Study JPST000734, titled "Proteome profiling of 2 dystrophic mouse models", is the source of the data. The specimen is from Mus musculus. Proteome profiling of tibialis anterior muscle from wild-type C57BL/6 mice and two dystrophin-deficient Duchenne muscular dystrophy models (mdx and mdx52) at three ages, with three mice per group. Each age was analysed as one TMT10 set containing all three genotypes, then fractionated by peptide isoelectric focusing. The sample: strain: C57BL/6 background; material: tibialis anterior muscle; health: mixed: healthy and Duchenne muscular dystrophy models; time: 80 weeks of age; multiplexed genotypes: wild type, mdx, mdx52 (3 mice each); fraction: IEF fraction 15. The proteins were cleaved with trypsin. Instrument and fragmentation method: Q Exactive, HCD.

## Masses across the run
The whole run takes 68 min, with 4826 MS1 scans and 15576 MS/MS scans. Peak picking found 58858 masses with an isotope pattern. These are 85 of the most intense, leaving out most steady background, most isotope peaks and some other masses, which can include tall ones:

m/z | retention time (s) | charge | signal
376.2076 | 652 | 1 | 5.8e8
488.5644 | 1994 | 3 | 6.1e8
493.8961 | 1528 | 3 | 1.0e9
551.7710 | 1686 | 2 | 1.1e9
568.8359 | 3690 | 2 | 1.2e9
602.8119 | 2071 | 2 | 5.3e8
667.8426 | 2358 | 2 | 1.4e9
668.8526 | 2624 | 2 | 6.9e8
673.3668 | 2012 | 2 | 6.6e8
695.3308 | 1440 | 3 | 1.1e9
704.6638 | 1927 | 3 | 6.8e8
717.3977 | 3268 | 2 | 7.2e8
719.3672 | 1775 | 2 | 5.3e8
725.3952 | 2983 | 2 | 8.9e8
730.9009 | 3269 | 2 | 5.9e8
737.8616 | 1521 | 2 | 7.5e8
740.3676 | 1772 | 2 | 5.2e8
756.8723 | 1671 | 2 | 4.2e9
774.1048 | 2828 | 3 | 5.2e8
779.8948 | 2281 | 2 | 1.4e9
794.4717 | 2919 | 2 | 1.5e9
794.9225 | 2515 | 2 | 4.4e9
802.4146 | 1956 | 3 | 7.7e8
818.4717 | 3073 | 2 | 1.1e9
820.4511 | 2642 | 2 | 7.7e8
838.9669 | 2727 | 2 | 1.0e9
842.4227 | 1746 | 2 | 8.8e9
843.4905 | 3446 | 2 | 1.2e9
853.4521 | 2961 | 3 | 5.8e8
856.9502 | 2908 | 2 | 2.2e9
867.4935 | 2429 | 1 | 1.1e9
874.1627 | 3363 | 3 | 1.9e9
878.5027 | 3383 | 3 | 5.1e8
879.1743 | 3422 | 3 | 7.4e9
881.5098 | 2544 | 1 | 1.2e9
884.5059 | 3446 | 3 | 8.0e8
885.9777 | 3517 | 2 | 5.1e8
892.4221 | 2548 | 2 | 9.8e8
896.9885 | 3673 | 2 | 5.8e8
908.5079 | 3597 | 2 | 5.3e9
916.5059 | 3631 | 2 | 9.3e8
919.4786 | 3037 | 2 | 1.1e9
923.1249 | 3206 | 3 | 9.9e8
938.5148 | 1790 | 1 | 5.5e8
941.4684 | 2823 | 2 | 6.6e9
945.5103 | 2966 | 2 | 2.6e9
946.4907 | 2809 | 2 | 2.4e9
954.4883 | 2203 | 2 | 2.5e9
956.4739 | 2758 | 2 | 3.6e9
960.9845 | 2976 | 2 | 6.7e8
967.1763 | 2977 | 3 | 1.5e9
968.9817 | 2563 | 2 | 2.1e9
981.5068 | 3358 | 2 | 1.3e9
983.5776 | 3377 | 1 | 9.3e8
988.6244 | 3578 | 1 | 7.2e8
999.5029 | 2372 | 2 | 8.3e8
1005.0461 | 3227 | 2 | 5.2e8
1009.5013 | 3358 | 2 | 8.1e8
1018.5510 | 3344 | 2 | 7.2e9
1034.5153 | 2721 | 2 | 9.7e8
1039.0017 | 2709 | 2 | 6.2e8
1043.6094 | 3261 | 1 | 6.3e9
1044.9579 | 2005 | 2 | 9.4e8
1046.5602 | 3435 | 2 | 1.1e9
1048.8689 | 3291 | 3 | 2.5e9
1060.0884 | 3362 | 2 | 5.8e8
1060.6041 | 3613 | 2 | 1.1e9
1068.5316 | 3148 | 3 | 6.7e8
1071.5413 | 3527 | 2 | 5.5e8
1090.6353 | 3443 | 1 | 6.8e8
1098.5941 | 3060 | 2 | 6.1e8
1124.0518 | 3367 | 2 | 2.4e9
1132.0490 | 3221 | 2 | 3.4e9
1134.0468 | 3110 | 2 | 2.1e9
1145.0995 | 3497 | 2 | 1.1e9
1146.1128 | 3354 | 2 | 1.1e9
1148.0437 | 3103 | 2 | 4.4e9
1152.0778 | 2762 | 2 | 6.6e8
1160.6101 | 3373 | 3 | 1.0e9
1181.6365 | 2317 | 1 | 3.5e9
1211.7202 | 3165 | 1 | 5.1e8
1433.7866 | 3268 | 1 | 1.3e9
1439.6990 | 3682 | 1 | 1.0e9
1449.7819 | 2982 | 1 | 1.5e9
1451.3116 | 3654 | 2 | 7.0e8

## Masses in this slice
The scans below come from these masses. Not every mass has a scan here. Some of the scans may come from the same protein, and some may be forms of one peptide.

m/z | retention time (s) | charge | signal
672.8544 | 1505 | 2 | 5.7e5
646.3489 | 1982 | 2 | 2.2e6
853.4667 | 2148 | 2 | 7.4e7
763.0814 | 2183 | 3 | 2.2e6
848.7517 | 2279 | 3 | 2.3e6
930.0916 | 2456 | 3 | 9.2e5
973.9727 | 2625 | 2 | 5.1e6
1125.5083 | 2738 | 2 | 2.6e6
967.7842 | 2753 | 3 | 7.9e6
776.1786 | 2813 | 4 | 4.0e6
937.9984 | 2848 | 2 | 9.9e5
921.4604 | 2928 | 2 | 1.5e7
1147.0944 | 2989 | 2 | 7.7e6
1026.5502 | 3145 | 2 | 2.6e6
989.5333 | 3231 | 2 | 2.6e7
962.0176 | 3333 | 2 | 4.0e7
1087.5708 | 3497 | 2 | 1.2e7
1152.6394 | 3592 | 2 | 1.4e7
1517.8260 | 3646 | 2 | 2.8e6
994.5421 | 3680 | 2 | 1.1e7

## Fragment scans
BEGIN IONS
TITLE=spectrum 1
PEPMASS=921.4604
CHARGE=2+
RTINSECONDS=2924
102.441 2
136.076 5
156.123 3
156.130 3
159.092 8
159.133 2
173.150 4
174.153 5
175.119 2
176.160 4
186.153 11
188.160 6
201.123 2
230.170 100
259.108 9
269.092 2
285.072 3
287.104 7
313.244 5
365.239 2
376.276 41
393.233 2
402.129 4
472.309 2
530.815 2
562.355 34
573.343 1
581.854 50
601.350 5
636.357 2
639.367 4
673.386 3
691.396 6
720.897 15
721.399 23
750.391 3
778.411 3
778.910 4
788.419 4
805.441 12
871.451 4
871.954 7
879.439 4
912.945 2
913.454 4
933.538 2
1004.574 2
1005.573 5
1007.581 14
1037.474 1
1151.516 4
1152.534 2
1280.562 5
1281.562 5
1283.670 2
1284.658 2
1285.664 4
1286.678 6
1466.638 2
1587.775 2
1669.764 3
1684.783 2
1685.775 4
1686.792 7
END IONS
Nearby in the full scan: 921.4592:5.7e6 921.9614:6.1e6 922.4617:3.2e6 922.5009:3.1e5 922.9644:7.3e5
Fragment annotation:
- y1 +K[TMT6plex], 376.276
- y2 +W, 562.355
- y3 +E, 691.396
- y4 +N, 805.441
- b5, 1037.474
- b6 +N, 1151.516
- b7 +E, 1280.562
- b8 +W, 1466.638
- y3-H2O, 673.386
- y4-NH3, 788.419
- precursor-NH3++, 912.945
- imm. Y, 136.076
- imm. W, 159.092
- intact tag, 230.170
- b7 isotope, 1281.562
Best hit: [TMT6plex]-WDYDK[Succinyl]NEWK[TMT6plex], 85%
Protein: Cytochrome c oxidase subunit 4 isoform 1, mitochondrial (Cox4i1, P19783)

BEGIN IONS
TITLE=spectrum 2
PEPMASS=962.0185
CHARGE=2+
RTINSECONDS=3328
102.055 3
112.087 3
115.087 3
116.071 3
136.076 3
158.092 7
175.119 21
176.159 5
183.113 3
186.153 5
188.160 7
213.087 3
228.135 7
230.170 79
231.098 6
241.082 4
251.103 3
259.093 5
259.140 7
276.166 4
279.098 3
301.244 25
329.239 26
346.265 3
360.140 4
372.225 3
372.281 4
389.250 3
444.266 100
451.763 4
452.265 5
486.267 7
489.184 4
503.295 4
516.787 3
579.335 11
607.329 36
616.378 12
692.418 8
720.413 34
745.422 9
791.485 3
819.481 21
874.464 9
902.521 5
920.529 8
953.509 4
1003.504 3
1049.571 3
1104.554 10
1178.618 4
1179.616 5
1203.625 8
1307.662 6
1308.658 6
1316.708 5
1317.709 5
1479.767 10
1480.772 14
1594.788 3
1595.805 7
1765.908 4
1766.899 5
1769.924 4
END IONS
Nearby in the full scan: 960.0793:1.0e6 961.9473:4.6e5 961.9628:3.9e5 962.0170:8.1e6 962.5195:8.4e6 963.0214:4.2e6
Fragment annotation:
- y1 +R, 175.119
- y2 +T, 276.166
- y3 +L, 389.250
- y4 +N, 503.295
- y5 +I, 616.378
- y6 +E, 745.422
- y7 +E, 874.464
- y8 +E, 1003.504
- y9 +T, 1104.554
- y10 +V, 1203.625
- y11 +L, 1316.708
- y12 +Y, 1479.767
- y13 +D, 1594.788
- b1 +[TMT6plex]-V, 329.239
- b2 +D, 444.266
- b3 +Y, 607.329
- b4 +L, 720.413
- b5 +V, 819.481
- b6 +T, 920.529
- b7 +E, 1049.571
- b8 +E, 1178.618
- b9 +E, 1307.662
- y1-NH3, 158.092
- y2-NH3, 259.140
- y3-NH3, 372.225
- y4-NH3, 486.267
- b6-H2O, 902.521
- a1, 301.244
- a3, 579.335
- a4, 692.418
- a5, 791.485
- precursor-NH3++, 953.509
- int. TE-H2O, 213.087
- int. IN, 228.135
- int. TE, 231.098
- int. EE-H2O, 241.082
- int. DY-CO, 251.103
- int. EE, 259.093
- int. DY, 279.098
- int. TEE, 360.140
- int. TEEE, 489.184
- imm. E, 102.055
- imm. R-NH3, 112.087
- imm. Y, 136.076
- intact tag, 230.170
- b8 isotope, 1179.616
- b9 isotope, 1308.658
- y11 isotope, 1317.709
- y12 isotope, 1480.772
Best hit: [TMT6plex]-VDYLVTEEEINLTR, 99%
Protein: Cytochrome c oxidase assembly protein COX16 homolog, mitochondrial (S2bpcox16, E9PVN6)

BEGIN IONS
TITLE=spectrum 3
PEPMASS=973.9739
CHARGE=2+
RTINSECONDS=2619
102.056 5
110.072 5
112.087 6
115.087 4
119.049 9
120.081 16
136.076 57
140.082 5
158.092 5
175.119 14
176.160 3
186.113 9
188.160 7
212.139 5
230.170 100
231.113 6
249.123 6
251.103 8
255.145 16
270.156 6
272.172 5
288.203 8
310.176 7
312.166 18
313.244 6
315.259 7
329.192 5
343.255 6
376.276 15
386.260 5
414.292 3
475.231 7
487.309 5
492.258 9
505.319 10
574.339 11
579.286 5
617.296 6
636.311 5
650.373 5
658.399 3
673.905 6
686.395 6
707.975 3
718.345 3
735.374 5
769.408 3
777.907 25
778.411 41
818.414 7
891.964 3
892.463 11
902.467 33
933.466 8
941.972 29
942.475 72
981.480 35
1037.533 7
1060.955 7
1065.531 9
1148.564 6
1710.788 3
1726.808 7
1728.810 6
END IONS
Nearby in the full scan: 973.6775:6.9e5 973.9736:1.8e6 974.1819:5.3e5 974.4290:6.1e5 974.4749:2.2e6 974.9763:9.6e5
Fragment annotation:
- y1 +R, 175.119
- y2 +P, 272.172
- y3 +G, 329.192
- y4 +Y, 492.258
- y5 +S, 579.286
- y6 +G, 636.311
- y7 +V, 735.374
- b1 +[TMT6plex]-I, 343.255
- b3 +DK[Succinyl], 686.395
- b5 +TD, 902.467
- b6 +Y, 1065.531
- y1-NH3, 158.092
- y2-NH3, 255.145
- y3-NH3, 312.166
- y4-NH3, 475.231
- y8-CH4SO, 818.414
- y9-CH4SO, 981.480
- b7-CH4SO, 1148.564
- a1, 315.259
- a3, 658.399
- a6, 1037.533
- precursor-CH4SO++, 941.972
- imm. R-NH3, 112.087
- imm. Y, 136.076
- intact tag, 230.170
Best hit: [TMT6plex]-IDK[Succinyl]TDYM[Oxidation]VGSYGPR, 90%
Protein: Rho GDP-dissociation inhibitor 1 (Arhgdia, Q99PT1)

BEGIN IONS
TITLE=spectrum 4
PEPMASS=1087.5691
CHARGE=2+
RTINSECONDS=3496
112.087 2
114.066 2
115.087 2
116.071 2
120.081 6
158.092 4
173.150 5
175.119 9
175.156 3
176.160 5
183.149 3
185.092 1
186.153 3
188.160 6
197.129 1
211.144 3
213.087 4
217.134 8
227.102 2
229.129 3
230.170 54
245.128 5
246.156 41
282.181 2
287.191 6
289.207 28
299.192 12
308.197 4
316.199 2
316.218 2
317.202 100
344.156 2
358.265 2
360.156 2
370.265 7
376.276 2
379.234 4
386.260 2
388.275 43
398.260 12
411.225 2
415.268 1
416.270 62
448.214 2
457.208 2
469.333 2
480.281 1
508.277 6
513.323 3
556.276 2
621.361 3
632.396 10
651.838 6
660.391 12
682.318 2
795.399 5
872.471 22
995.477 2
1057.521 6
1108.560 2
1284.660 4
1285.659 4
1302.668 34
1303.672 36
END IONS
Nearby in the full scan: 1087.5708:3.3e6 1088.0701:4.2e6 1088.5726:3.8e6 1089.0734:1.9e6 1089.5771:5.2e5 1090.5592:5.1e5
Fragment annotation:
- y1 +R, 175.119
- y2 +A, 246.156
- y4 +SN[Deamidated], 448.214
- y6 +SF, 682.318
- y7 +I, 795.399
- y9 +AE, 995.477
- y10 +L, 1108.560
- y12 +PP, 1302.668
- y12++, 651.838
- b1 +[TMT6plex]-S, 317.202
- b2 +V, 416.270
- b3 +P, 513.323
- b4 +F, 660.391
- b6 +PD, 872.471
- y1-NH3, 158.092
- y2-NH3, 229.129
- y3-NH3, 344.156
- y12-H2O, 1284.660
- b2-H2O, 398.260
- a1, 289.207
- a2, 388.275
- a4, 632.396
- int. PL-CO, 183.149
- int. PD-CO, 185.092
- int. VP, 197.129
- int. PL, 211.144
- int. PD, 213.087
- int. PF-CO, 217.134
- int. PF, 245.128
- int. PLA, 282.181
- int. PPL, 308.197
- int. FPD, 360.156
- int. PPLA, 379.234
- int. PLAE, 411.225
- int. PFPD, 457.208
- int. PPLAE, 508.277
- int. PPLAEI, 621.361
- imm. R-NH3, 112.087
- imm. F, 120.081
- intact tag, 230.170
- y12-H2O isotope, 1285.659
- y12 isotope, 1303.672
Best hit: [TMT6plex]-SVPFPDPPLAEISFSN[Deamidated]AR, 99%
Protein: Nascent polypeptide-associated complex subunit alpha, muscle-specific form (Naca, P70670)

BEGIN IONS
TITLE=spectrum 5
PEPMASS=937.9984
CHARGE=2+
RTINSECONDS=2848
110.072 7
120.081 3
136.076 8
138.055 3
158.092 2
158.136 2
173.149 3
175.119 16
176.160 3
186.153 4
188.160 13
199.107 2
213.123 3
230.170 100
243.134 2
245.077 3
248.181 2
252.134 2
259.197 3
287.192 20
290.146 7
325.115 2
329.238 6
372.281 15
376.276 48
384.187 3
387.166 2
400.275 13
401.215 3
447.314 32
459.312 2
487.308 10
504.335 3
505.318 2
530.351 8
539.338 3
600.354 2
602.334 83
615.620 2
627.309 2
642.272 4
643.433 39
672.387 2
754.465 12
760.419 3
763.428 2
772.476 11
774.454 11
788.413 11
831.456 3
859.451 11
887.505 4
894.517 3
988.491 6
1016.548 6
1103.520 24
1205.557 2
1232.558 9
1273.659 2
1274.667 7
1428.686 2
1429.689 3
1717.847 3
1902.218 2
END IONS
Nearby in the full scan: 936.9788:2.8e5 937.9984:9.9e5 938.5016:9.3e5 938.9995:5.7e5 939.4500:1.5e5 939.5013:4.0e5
Fragment annotation:
- y1 +K[TMT6plex], 376.276
- y2 +A, 447.314
- y4 +PV, 643.433
- y5 +E, 772.476
- y6 +D, 887.505
- y7 +E, 1016.548
- y9 +WA, 1273.659
- b1 +[TMT6plex]-G, 287.192
- b2 +L, 400.275
- b3 +S, 487.308
- b4 +D, 602.334
- b5 +W, 788.413
- b6 +A, 859.451
- b7 +E, 988.491
- b8 +D, 1103.520
- b9 +E, 1232.558
- b11 +PV, 1428.686
- y5-H2O, 754.465
- a1, 259.197
- a2, 372.281
- a3, 459.312
- a5, 760.419
- a6, 831.456
- int. ED, 245.077
- int. WAE, 387.166
- intact tag, 230.170
- b11 isotope, 1429.689
Best hit: [TMT6plex]-GLSDWAEDEPVAK[TMT6plex], 99%
Protein: Aldehyde dehydrogenase, dimeric NADP-preferring (Aldh3a1, P47739)

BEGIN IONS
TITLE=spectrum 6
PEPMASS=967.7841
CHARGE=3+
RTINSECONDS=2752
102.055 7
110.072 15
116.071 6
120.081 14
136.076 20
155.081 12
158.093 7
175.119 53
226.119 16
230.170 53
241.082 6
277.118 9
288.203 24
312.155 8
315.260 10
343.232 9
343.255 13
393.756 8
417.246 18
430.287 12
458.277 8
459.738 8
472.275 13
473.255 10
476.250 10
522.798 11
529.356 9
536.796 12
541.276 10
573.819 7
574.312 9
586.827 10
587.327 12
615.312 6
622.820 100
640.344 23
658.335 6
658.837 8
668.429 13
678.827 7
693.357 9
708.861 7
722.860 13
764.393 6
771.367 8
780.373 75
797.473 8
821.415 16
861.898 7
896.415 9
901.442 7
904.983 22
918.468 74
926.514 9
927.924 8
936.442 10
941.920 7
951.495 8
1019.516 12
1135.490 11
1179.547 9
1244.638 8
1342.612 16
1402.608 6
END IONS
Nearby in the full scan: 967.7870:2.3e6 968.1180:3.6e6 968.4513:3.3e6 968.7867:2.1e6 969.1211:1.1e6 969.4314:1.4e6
Fragment annotation:
- y1 +R, 175.119
- y3 +LE, 417.246
- y5 +FE, 693.357
- y6 +A, 764.393
- y7 +G, 821.415
- y8 +P, 918.468
- y8++, 459.738
- y9 +T, 1019.516
- y10 +C[Carbamidomethyl], 1179.547
- y11 +Y, 1342.612
- b1 +[TMT6plex]-L, 343.255
- b2 +S, 430.287
- b3 +V, 529.356
- b4++ +R, 343.232
- b6++ +EE, 472.275
- b7++ +E, 536.796
- b9 +GD, 1244.638
- b9++, 622.820
- b10++ +A, 658.335
- b11++ +E, 722.860
- b12++ +D, 780.373
- b13++ +Y, 861.898
- b14++ +C[Carbamidomethyl], 941.920
- y1-NH3, 158.093
- y8-NH3, 901.442
- b4-NH3, 668.429
- b5-NH3, 797.473
- b6-NH3, 926.514
- b12-H2O++, 771.367
- a1, 315.260
- int. PG, 155.081
- int. PGA, 226.119
- int. FE, 277.118
- int. PGAFEL, 615.312
- imm. E, 102.055
- imm. F, 120.081
- imm. Y, 136.076
- intact tag, 230.170
- b10++ isotope, 658.837
Best hit: [TMT6plex]-LSVREEEGDAEDYC[Carbamidomethyl]TPGAFELER, 99%
Protein: Dual specificity phosphatase 29 (Dusp29, Q8BK84)

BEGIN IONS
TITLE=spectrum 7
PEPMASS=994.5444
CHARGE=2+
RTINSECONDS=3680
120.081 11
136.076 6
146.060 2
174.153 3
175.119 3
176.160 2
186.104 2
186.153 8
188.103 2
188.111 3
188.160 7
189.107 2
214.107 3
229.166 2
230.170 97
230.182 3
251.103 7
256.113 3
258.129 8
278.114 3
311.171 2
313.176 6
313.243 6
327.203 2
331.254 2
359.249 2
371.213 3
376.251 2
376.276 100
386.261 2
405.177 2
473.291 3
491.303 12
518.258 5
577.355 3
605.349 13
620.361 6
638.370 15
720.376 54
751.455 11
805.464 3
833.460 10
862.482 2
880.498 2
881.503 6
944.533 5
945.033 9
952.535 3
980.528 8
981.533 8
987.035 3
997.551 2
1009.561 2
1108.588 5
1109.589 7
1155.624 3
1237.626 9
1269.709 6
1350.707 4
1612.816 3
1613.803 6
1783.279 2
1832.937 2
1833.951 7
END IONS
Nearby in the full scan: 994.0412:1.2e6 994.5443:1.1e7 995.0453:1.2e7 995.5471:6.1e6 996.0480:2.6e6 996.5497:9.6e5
Fragment annotation:
- y1 +K[TMT6plex], 376.276
- y2 +D, 491.303
- y3 +F, 638.370
- y4 +I, 751.455
- y5 +E, 880.498
- y7 +FQ, 1155.624
- b2 +[TMT6plex]-FK[Succinyl], 605.349
- b3 +D, 720.376
- b4 +I, 833.460
- b5 +F, 980.528
- b6 +Q, 1108.588
- b7 +E, 1237.626
- b8 +I, 1350.707
- b10 +FD, 1612.816
- y1-NH3, 359.249
- y2-H2O, 473.291
- y3-H2O, 620.361
- y5-H2O, 862.482
- a2, 577.355
- a4, 805.464
- a5, 952.535
- int. FQE, 405.177
- int. IFQE, 518.258
- imm. F, 120.081
- intact tag, 230.170
- b5 isotope, 981.533
Best hit: [TMT6plex]-FK[Succinyl]DIFQEIFDK[TMT6plex], 90%
Protein: Isocitrate dehydrogenase [NADP], mitochondrial (Idh2, P54071)

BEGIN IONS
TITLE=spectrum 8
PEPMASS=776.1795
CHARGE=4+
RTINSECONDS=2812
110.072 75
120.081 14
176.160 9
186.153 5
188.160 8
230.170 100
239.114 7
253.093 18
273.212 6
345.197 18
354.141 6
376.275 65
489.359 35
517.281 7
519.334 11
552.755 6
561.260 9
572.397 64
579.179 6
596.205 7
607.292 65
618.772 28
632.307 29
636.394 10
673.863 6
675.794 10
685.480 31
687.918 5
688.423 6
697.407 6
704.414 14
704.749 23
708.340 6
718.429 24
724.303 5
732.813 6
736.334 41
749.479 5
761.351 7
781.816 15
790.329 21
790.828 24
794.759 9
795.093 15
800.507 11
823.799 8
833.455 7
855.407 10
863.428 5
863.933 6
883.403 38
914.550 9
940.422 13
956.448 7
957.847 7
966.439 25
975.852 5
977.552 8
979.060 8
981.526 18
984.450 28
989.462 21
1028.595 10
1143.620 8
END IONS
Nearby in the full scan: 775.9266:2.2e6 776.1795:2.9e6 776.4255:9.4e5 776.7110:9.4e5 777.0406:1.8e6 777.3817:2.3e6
Fragment annotation:
- y1 +K[TMT6plex], 376.275
- y2 +E[Methyl], 519.334
- y4 +AQ, 718.429
- y5 +D, 833.455
- b3 +[TMT6plex]-GTE, 517.281
- b4 +D, 632.307
- b5 +E, 761.351
- b7 +VE, 989.462
- b8++ +K[TMT6plex], 673.863
- b11++ +YSE, 863.428
- y7-H2O++, 636.394
- intact tag, 230.170
- b11++ isotope, 863.933
Best hit: [TMT6plex]-GTEDEVEK[TMT6plex]YSESVK[TMT6plex]DAQE[Methyl]K[TMT6plex], 90%
Protein: Tropomyosin beta chain (Tpm2, P58774)

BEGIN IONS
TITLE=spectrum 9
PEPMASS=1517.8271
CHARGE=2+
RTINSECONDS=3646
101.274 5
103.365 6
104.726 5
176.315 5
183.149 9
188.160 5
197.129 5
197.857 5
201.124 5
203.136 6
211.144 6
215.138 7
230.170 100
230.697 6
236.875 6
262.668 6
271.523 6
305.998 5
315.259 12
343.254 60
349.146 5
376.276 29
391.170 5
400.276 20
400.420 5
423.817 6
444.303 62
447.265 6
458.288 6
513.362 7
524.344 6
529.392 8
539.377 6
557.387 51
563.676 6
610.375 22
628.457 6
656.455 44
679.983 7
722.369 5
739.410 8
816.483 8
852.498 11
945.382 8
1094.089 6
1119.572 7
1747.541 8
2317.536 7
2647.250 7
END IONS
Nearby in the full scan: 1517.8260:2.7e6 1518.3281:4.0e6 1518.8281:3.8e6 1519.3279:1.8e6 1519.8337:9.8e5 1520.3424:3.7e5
Fragment annotation:
- y1 +K[TMT6plex], 376.276
- y3 +SF, 610.375
- y4 +E, 739.410
- y5 +L, 852.498
- b1 +[TMT6plex]-L, 343.254
- b2 +T, 444.303
- b3 +L, 557.387
- b4 +V, 656.455
- b5 +C[Carbamidomethyl], 816.483
- b3-H2O, 539.377
- a1, 315.259
- a3, 529.392
- a4, 628.457
- int. PL-CO, 183.149
- int. TL-H2O, 197.129
- int. PL, 211.144
- int. TL, 215.138
- intact tag, 230.170
Best hit: [TMT6plex]-LTLVC[Carbamidomethyl]STAPGPLELDLTGDLESFK[TMT6plex], 90%
Protein: Rho GDP-dissociation inhibitor 1 (Arhgdia, Q99PT1)

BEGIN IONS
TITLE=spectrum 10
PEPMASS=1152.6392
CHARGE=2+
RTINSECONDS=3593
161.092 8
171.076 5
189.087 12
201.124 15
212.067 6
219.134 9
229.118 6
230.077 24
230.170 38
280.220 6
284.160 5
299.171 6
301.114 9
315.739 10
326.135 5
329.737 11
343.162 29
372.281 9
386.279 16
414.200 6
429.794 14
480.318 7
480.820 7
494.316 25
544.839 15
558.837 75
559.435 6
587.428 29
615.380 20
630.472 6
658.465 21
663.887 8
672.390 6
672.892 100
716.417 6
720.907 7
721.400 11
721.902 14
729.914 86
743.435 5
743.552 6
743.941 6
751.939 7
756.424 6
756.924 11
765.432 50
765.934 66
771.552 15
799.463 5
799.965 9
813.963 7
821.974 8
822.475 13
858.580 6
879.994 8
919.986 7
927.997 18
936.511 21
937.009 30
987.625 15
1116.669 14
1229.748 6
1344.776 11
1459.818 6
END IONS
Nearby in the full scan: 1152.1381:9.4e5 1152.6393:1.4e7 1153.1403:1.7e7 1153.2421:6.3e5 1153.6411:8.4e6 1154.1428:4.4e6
Fragment annotation:
- y2 +SL, 219.134
- b1 +[TMT6plex]-K[TMT6plex], 587.428
- b2 +A, 658.465
- b3 +I, 771.552
- b4 +S, 858.580
- b5 +E, 987.625
- b6 +E, 1116.669
- b7 +L, 1229.748
- b8 +D, 1344.776
- b8++, 672.892
- b9++ +N, 729.914
- b10++ +A, 765.432
- b11++ +L, 821.974
- b13++ +ND, 936.511
- y2-H2O, 201.124
- b8-H2O++, 663.887
- b9-H2O++, 720.907
- b9-NH3++, 721.400
- b10-H2O++, 756.424
- b10-NH3++, 756.924
- b13-NH3++, 927.997
- a1, 559.435
- a2, 630.472
- a3, 743.552
- int. TS-CO, 161.092
- int. TS-H2O, 171.076
- int. TS, 189.087
- int. LD, 229.118
- int. DN, 230.077
- int. NAL, 299.171
- int. DNA, 301.114
- int. LDN, 343.162
- int. LDNA, 414.200
- intact tag, 230.170
- b9-NH3++ isotope, 721.902
- b10++ isotope, 765.934
- b11++ isotope, 822.475
- b13++ isotope, 937.009
Best hit: [TMT6plex]-K[TMT6plex]AISEELDNALNDITSL, 99%
Protein: Tropomyosin beta chain (Tpm2, P58774)

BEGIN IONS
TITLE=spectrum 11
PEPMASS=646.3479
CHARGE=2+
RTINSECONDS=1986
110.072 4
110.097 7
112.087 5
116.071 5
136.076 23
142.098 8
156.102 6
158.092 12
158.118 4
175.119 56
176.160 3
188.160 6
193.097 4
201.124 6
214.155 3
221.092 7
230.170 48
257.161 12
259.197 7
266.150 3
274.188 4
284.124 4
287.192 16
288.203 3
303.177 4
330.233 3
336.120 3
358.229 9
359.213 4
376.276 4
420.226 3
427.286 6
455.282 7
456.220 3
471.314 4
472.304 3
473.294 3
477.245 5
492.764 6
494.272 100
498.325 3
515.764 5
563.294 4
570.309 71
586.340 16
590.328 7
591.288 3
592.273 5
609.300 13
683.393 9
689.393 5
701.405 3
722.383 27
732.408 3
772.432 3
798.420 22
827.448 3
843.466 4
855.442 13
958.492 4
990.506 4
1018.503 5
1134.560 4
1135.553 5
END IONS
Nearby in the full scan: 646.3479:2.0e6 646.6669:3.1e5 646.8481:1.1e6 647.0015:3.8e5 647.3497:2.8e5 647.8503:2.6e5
Fragment annotation:
- y1 +R, 175.119
- y2 +V, 274.188
- y4 +GY, 494.272
- y5 +N[Deamidated], 609.300
- y6 +I, 722.383
- b1 +[TMT6plex]-G, 287.192
- b3 +PA, 455.282
- b4 +D, 570.309
- b5 +I, 683.393
- b6 +N[Deamidated], 798.420
- b7 +G, 855.442
- b8 +Y, 1018.503
- y1-NH3, 158.092
- y2-NH3, 257.161
- y3-NH3, 420.226
- y4-NH3, 477.245
- y5-NH3, 592.273
- a1, 259.197
- a3, 427.286
- a7, 827.448
- a8, 990.506
- int. GY-CO, 193.097
- int. GY, 221.092
- int. PAD, 284.124
- int. N[Deamidated]GY, 336.120
- imm. R-NH3, 112.087
- imm. Y, 136.076
- intact tag, 230.170
Best hit: [TMT6plex]-GPADIN[Deamidated]GYVR, 99%
Protein: Inactive phospholipase C-like protein 1 (Plcl1, Q3USB7)

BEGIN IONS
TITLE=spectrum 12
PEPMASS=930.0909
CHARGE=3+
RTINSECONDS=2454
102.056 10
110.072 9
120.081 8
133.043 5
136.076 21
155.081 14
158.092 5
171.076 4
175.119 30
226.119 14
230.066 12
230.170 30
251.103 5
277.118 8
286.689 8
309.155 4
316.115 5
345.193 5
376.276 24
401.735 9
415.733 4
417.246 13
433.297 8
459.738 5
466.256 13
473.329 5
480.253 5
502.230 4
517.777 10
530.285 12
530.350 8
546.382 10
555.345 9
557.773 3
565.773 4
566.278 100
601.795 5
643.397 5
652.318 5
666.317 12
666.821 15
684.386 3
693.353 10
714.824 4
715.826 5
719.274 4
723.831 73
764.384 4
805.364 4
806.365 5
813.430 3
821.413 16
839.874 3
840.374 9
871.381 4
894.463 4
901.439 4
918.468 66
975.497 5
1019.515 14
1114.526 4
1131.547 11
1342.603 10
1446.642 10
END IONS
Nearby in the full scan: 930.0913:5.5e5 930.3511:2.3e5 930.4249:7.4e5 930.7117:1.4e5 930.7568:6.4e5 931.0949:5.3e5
Against scan 6, the neutral mass is about 113.08 Da lighter. Shared peaks include that scan's y1, y3, y5, y7, y8, y8++, y9 and y11. Shifted by that mass, divided by the ion's charge: that scan's b4++ to 286.689 (b3++ here), b6++ to 415.733 (b5++ here), b7++ to 480.253 (b6++ here), b9 to 1131.547 (b8 here), b9++ to 566.278 (b8++ here).
Fragment annotation:
- y1 +R, 175.119
- y3 +LE, 417.246
- y5 +FE, 693.353
- y7 +GA, 821.413
- y8 +P, 918.468
- y8++, 459.738
- y9 +T, 1019.515
- y11 +YC[Carbamidomethyl], 1342.603
- b3++ +[TMT6plex]-SVR, 286.689
- b5++ +EE, 415.733
- b6++ +E, 480.253
- b8 +GD, 1131.547
- b8++, 566.278
- b9++ +A, 601.795
- b10++ +E, 666.317
- b11 +D, 1446.642
- b11++, 723.831
- b12++ +Y, 805.364
- y1-NH3, 158.092
- y8-NH3, 901.439
- b3-NH3, 555.345
- b4-NH3, 684.386
- b5-NH3, 813.430
- b8-NH3, 1114.526
- b11-H2O++, 714.824
- int. PG, 155.081
- int. PGA, 226.119
- int. FE, 277.118
- int. EEG, 316.115
- int. PGAFE, 502.230
- imm. E, 102.056
- imm. F, 120.081
- imm. C(cam), 133.043
- imm. Y, 136.076
- intact tag, 230.170
- b10++ isotope, 666.821
Best hit: [TMT6plex]-SVREEEGDAEDYC[Carbamidomethyl]TPGAFELER, 99%
Protein: Dual specificity phosphatase 29 (Dusp29, Q8BK84)

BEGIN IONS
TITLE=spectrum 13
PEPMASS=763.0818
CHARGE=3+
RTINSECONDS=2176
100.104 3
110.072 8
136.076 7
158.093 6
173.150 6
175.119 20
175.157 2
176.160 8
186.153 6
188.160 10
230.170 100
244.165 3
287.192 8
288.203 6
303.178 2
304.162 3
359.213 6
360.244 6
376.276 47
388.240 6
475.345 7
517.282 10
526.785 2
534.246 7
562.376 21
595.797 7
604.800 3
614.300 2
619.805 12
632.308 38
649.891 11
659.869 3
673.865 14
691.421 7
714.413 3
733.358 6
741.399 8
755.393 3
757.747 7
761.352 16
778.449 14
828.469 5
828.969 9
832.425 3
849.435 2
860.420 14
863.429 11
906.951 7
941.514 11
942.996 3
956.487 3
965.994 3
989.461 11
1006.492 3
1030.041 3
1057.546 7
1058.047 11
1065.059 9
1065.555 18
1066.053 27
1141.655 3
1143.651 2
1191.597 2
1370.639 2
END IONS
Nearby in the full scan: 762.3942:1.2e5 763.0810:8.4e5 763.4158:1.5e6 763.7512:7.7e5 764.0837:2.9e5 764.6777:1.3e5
Compared with scan 8, this peptide measures about 814.47 Da lighter. Recurring here: that scan's b3, b4, b5, b7, b8++, b11++ and y1.
Fragment annotation:
- y1 +K[TMT6plex], 376.276
- y2 +V, 475.345
- y3 +S, 562.376
- y4 +E, 691.421
- y5 +S, 778.449
- y6 +Y, 941.514
- y7++ +K[TMT6plex], 649.891
- y8++ +E, 714.413
- y10++ +EV, 828.469
- b1 +[TMT6plex]-G, 287.192
- b2 +T, 388.240
- b3 +E, 517.282
- b4 +D, 632.308
- b5 +E, 761.352
- b6 +V, 860.420
- b7 +E, 989.461
- b8++ +K[TMT6plex], 673.865
- b9++ +Y, 755.393
- b11++ +SE, 863.429
- b12++ +S, 906.951
- b13++ +V, 956.487
- b4-H2O, 614.300
- a2, 360.244
- a5, 733.358
- a6, 832.425
- imm. Y, 136.076
- intact tag, 230.170
- y10++ isotope, 828.969
Best hit: [TMT6plex]-GTEDEVEK[TMT6plex]YSESVK[TMT6plex], 99%
Protein: Tropomyosin beta chain (Tpm2, P58774)

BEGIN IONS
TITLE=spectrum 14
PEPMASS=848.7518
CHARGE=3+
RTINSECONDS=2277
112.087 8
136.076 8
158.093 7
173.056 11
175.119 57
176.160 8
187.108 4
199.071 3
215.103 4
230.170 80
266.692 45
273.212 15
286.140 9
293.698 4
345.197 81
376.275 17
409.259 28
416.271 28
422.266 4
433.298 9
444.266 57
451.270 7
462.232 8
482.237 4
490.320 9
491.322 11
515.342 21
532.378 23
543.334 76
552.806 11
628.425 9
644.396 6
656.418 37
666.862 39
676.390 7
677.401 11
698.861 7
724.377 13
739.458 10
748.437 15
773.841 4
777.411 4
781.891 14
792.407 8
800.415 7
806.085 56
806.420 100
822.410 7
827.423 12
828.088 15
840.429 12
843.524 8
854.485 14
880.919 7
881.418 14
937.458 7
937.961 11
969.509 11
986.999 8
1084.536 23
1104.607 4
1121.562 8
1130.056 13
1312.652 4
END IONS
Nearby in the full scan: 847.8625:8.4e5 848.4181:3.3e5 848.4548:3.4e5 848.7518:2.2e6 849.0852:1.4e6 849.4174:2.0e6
Fragment annotation:
- y1 +R, 175.119
- y2 +K[TMT6plex], 532.378
- y2++, 266.692
- y9++, 698.861
- b1 +[TMT6plex]-D, 345.197
- b2 +V, 444.266
- b3 +V, 543.334
- b4 +L, 656.418
- y1-NH3, 158.093
- y3-NH3, 644.396
- y5-CH4SO, 843.524
- y7-CH4SO, 1104.607
- y9-CH4SO++, 666.862
- b5-CH4SO, 739.458
- b6-CH4SO, 854.485
- b7-CH4SO, 969.509
- b8-CH4SO, 1084.536
- b10-CH4SO, 1312.652
- a2, 416.271
- a3, 515.342
- a4, 628.425
- precursor-CH4SO+++, 827.423
- imm. R-NH3, 112.087
- intact tag, 230.170
Best hit: [TMT6plex]-DVVLM[Oxidation]DDDVEC[Carbamidomethyl]TM[Oxidation]VEK[TMT6plex]R, 75%
Protein: Protein kinase C theta type (Prkcq, Q02111), if the peptide is right

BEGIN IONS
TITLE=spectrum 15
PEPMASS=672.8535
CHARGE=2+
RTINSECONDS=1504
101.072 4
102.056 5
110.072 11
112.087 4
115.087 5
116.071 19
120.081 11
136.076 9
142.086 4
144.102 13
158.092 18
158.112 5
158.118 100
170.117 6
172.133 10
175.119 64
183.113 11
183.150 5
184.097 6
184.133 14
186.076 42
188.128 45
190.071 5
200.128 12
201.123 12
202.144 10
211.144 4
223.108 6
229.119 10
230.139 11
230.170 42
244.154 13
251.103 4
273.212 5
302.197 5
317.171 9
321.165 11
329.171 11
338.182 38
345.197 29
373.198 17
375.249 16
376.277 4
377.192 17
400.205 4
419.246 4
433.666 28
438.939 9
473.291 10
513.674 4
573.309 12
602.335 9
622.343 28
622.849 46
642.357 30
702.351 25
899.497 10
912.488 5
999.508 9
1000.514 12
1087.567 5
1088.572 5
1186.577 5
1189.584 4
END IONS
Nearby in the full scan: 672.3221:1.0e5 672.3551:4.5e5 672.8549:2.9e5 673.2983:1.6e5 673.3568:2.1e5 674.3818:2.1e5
Fragment annotation:
- y1 +R, 175.119
- y5, 642.357
- y7 +K[Succinyl]E, 999.508
- b1 +[TMT6plex]-D, 345.197
- b2 +K[Succinyl], 573.309
- b3 +E, 702.351
- b4++ +P, 400.205
- b5 +L, 912.488
- y1-NH3, 158.092
- imm. Q, 101.072
- imm. E, 102.056
- imm. R-NH3, 112.087
- intact tag, 230.170
- y7 isotope, 1000.514
Best hit: [TMT6plex]-DK[Succinyl]EPLQER isolated at M+1, 90%
Protein: Myopalladin (Mypn, Q5DTJ9)

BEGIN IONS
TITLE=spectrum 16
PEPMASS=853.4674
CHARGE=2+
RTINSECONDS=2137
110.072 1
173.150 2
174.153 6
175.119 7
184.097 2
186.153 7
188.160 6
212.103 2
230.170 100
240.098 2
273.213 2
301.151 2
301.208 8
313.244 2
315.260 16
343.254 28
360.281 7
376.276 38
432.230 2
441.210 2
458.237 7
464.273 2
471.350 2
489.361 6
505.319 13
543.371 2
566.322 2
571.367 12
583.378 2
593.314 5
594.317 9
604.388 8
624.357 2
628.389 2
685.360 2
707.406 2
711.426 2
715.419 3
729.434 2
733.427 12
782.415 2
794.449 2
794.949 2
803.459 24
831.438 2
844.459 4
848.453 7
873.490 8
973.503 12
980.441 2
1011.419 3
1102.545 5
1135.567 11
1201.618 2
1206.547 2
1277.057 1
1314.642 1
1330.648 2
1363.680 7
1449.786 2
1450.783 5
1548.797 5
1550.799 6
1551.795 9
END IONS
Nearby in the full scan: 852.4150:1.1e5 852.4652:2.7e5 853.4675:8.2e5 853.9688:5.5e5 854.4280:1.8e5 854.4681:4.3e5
Fragment annotation:
- y1 +K[TMT6plex], 376.276
- y2 +E, 505.319
- y3 +V, 604.388
- y4 +E, 733.427
- y5 +D, 848.453
- y8 +GTE, 1135.567
- y9 +K[Succinyl], 1363.680
- b1 +[TMT6plex]-L, 343.254
- b2 +K[Succinyl], 571.367
- b3 +G, 628.389
- b4 +T, 729.434
- b6 +ED, 973.503
- b7 +E, 1102.545
- b8 +V, 1201.618
- b9 +E, 1330.648
- y4-H2O, 715.419
- y5-NH3, 831.438
- b4-H2O, 711.426
- a1, 315.260
- a2, 543.371
- precursor-H2O++, 844.459
- intact tag, 230.170
Best hit: [TMT6plex]-LK[Succinyl]GTEDEVEK[TMT6plex], 90%
Protein: Tropomyosin beta chain (Tpm2, P58774)

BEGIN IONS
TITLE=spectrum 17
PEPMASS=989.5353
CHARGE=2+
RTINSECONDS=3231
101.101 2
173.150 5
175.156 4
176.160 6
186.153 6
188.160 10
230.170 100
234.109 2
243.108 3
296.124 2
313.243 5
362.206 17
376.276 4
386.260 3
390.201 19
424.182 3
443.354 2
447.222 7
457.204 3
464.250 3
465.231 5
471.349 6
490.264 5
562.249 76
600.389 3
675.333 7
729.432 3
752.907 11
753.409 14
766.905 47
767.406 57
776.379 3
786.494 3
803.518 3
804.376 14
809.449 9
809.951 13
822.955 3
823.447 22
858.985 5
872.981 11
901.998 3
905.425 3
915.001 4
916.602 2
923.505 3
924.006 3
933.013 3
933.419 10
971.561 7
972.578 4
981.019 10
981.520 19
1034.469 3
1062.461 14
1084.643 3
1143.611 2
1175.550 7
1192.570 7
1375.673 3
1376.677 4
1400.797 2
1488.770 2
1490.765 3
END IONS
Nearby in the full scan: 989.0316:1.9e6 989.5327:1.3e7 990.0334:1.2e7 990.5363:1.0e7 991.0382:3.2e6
Fragment annotation:
- y2 +TN, 234.109
- y5 +K[TMT6plex]IV, 803.518
- y6 +L, 916.602
- b1 +[TMT6plex]-C[Carbamidomethyl], 390.201
- b2 +G, 447.222
- b3 +D, 562.249
- b4 +L, 675.333
- b5 +E, 804.376
- b6 +E, 933.419
- b7 +E, 1062.461
- b8 +L, 1175.550
- b9++ +K[TMT6plex], 766.905
- b10++ +I, 823.447
- b11++ +V, 872.981
- b12++ +T, 923.505
- y5-NH3, 786.494
- a1, 362.206
- a5, 776.379
- a6, 905.425
- a7, 1034.469
- precursor-NH3++, 981.019
- int. LK[TMT6plex]-CO, 443.354
- int. LK[TMT6plex], 471.349
- int. ELK[TMT6plex], 600.389
- int. EELK[TMT6plex], 729.432
- intact tag, 230.170
- b9++ isotope, 767.406
- b12++ isotope, 924.006
- precursor-NH3++ isotope, 981.520
Best hit: [TMT6plex]-C[Carbamidomethyl]GDLEEELK[TMT6plex]IVTN, 99%
Protein: Tropomyosin beta chain (Tpm2, P58774)

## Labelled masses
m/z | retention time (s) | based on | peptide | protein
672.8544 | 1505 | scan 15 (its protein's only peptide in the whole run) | [TMT6plex]-DK[Succinyl]EPLQER isolated at M+1 | Mypn (rests on one peptide)
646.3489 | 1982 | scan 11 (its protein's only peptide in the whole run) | [TMT6plex]-GPADIN[Deamidated]GYVR | Plcl1 (rests on one peptide)
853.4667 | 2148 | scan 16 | [TMT6plex]-LK[Succinyl]GTEDEVEK[TMT6plex] | Tpm2
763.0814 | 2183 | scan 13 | [TMT6plex]-GTEDEVEK[TMT6plex]YSESVK[TMT6plex] | Tpm2
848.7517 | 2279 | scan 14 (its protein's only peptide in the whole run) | [TMT6plex]-DVVLM[Oxidation]DDDVEC[Carbamidomethyl]TM[Oxidation]VEK[TMT6plex]R (uncertain) | Prkcq, if the peptide is right (rests on one peptide)
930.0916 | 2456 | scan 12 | [TMT6plex]-SVREEEGDAEDYC[Carbamidomethyl]TPGAFELER | Dusp29
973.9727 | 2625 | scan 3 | [TMT6plex]-IDK[Succinyl]TDYM[Oxidation]VGSYGPR | Arhgdia
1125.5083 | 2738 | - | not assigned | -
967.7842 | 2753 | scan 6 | [TMT6plex]-LSVREEEGDAEDYC[Carbamidomethyl]TPGAFELER | Dusp29
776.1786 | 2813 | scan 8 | [TMT6plex]-GTEDEVEK[TMT6plex]YSESVK[TMT6plex]DAQE[Methyl]K[TMT6plex] | Tpm2
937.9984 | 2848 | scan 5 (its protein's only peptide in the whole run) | [TMT6plex]-GLSDWAEDEPVAK[TMT6plex] | Aldh3a1 (rests on one peptide)
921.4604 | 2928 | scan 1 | [TMT6plex]-WDYDK[Succinyl]NEWK[TMT6plex] | Cox4i1
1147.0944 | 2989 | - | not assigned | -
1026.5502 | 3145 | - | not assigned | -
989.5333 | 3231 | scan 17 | [TMT6plex]-C[Carbamidomethyl]GDLEEELK[TMT6plex]IVTN | Tpm2
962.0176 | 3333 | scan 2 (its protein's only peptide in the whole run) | [TMT6plex]-VDYLVTEEEINLTR | S2bpcox16 (rests on one peptide)
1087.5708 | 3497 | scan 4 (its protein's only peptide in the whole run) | [TMT6plex]-SVPFPDPPLAEISFSN[Deamidated]AR | Naca (rests on one peptide)
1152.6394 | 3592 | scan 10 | [TMT6plex]-K[TMT6plex]AISEELDNALNDITSL | Tpm2
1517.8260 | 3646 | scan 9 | [TMT6plex]-LTLVC[Carbamidomethyl]STAPGPLELDLTGDLESFK[TMT6plex] | Arhgdia
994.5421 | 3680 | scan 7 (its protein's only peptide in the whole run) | [TMT6plex]-FK[Succinyl]DIFQEIFDK[TMT6plex] | Idh2 (rests on one peptide)

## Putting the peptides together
- Scans 3 and 9: 2 peptides of Rho GDP-dissociation inhibitor 1 (Arhgdia, Q99PT1). These scans cover residues 75-98 and 139-152 of its 204 residues.
- Scans 6 and 12: 2 peptides of Dual specificity phosphatase 29 (Dusp29, Q8BK84). These scans cover residues 20-42 of its 215 residues.
- Scans 8, 10, 13, 16 and 17: 5 peptides of Tropomyosin beta chain (Tpm2, P58774). These scans cover residues 50-70, 190-202 and 268-284 of its 284 residues.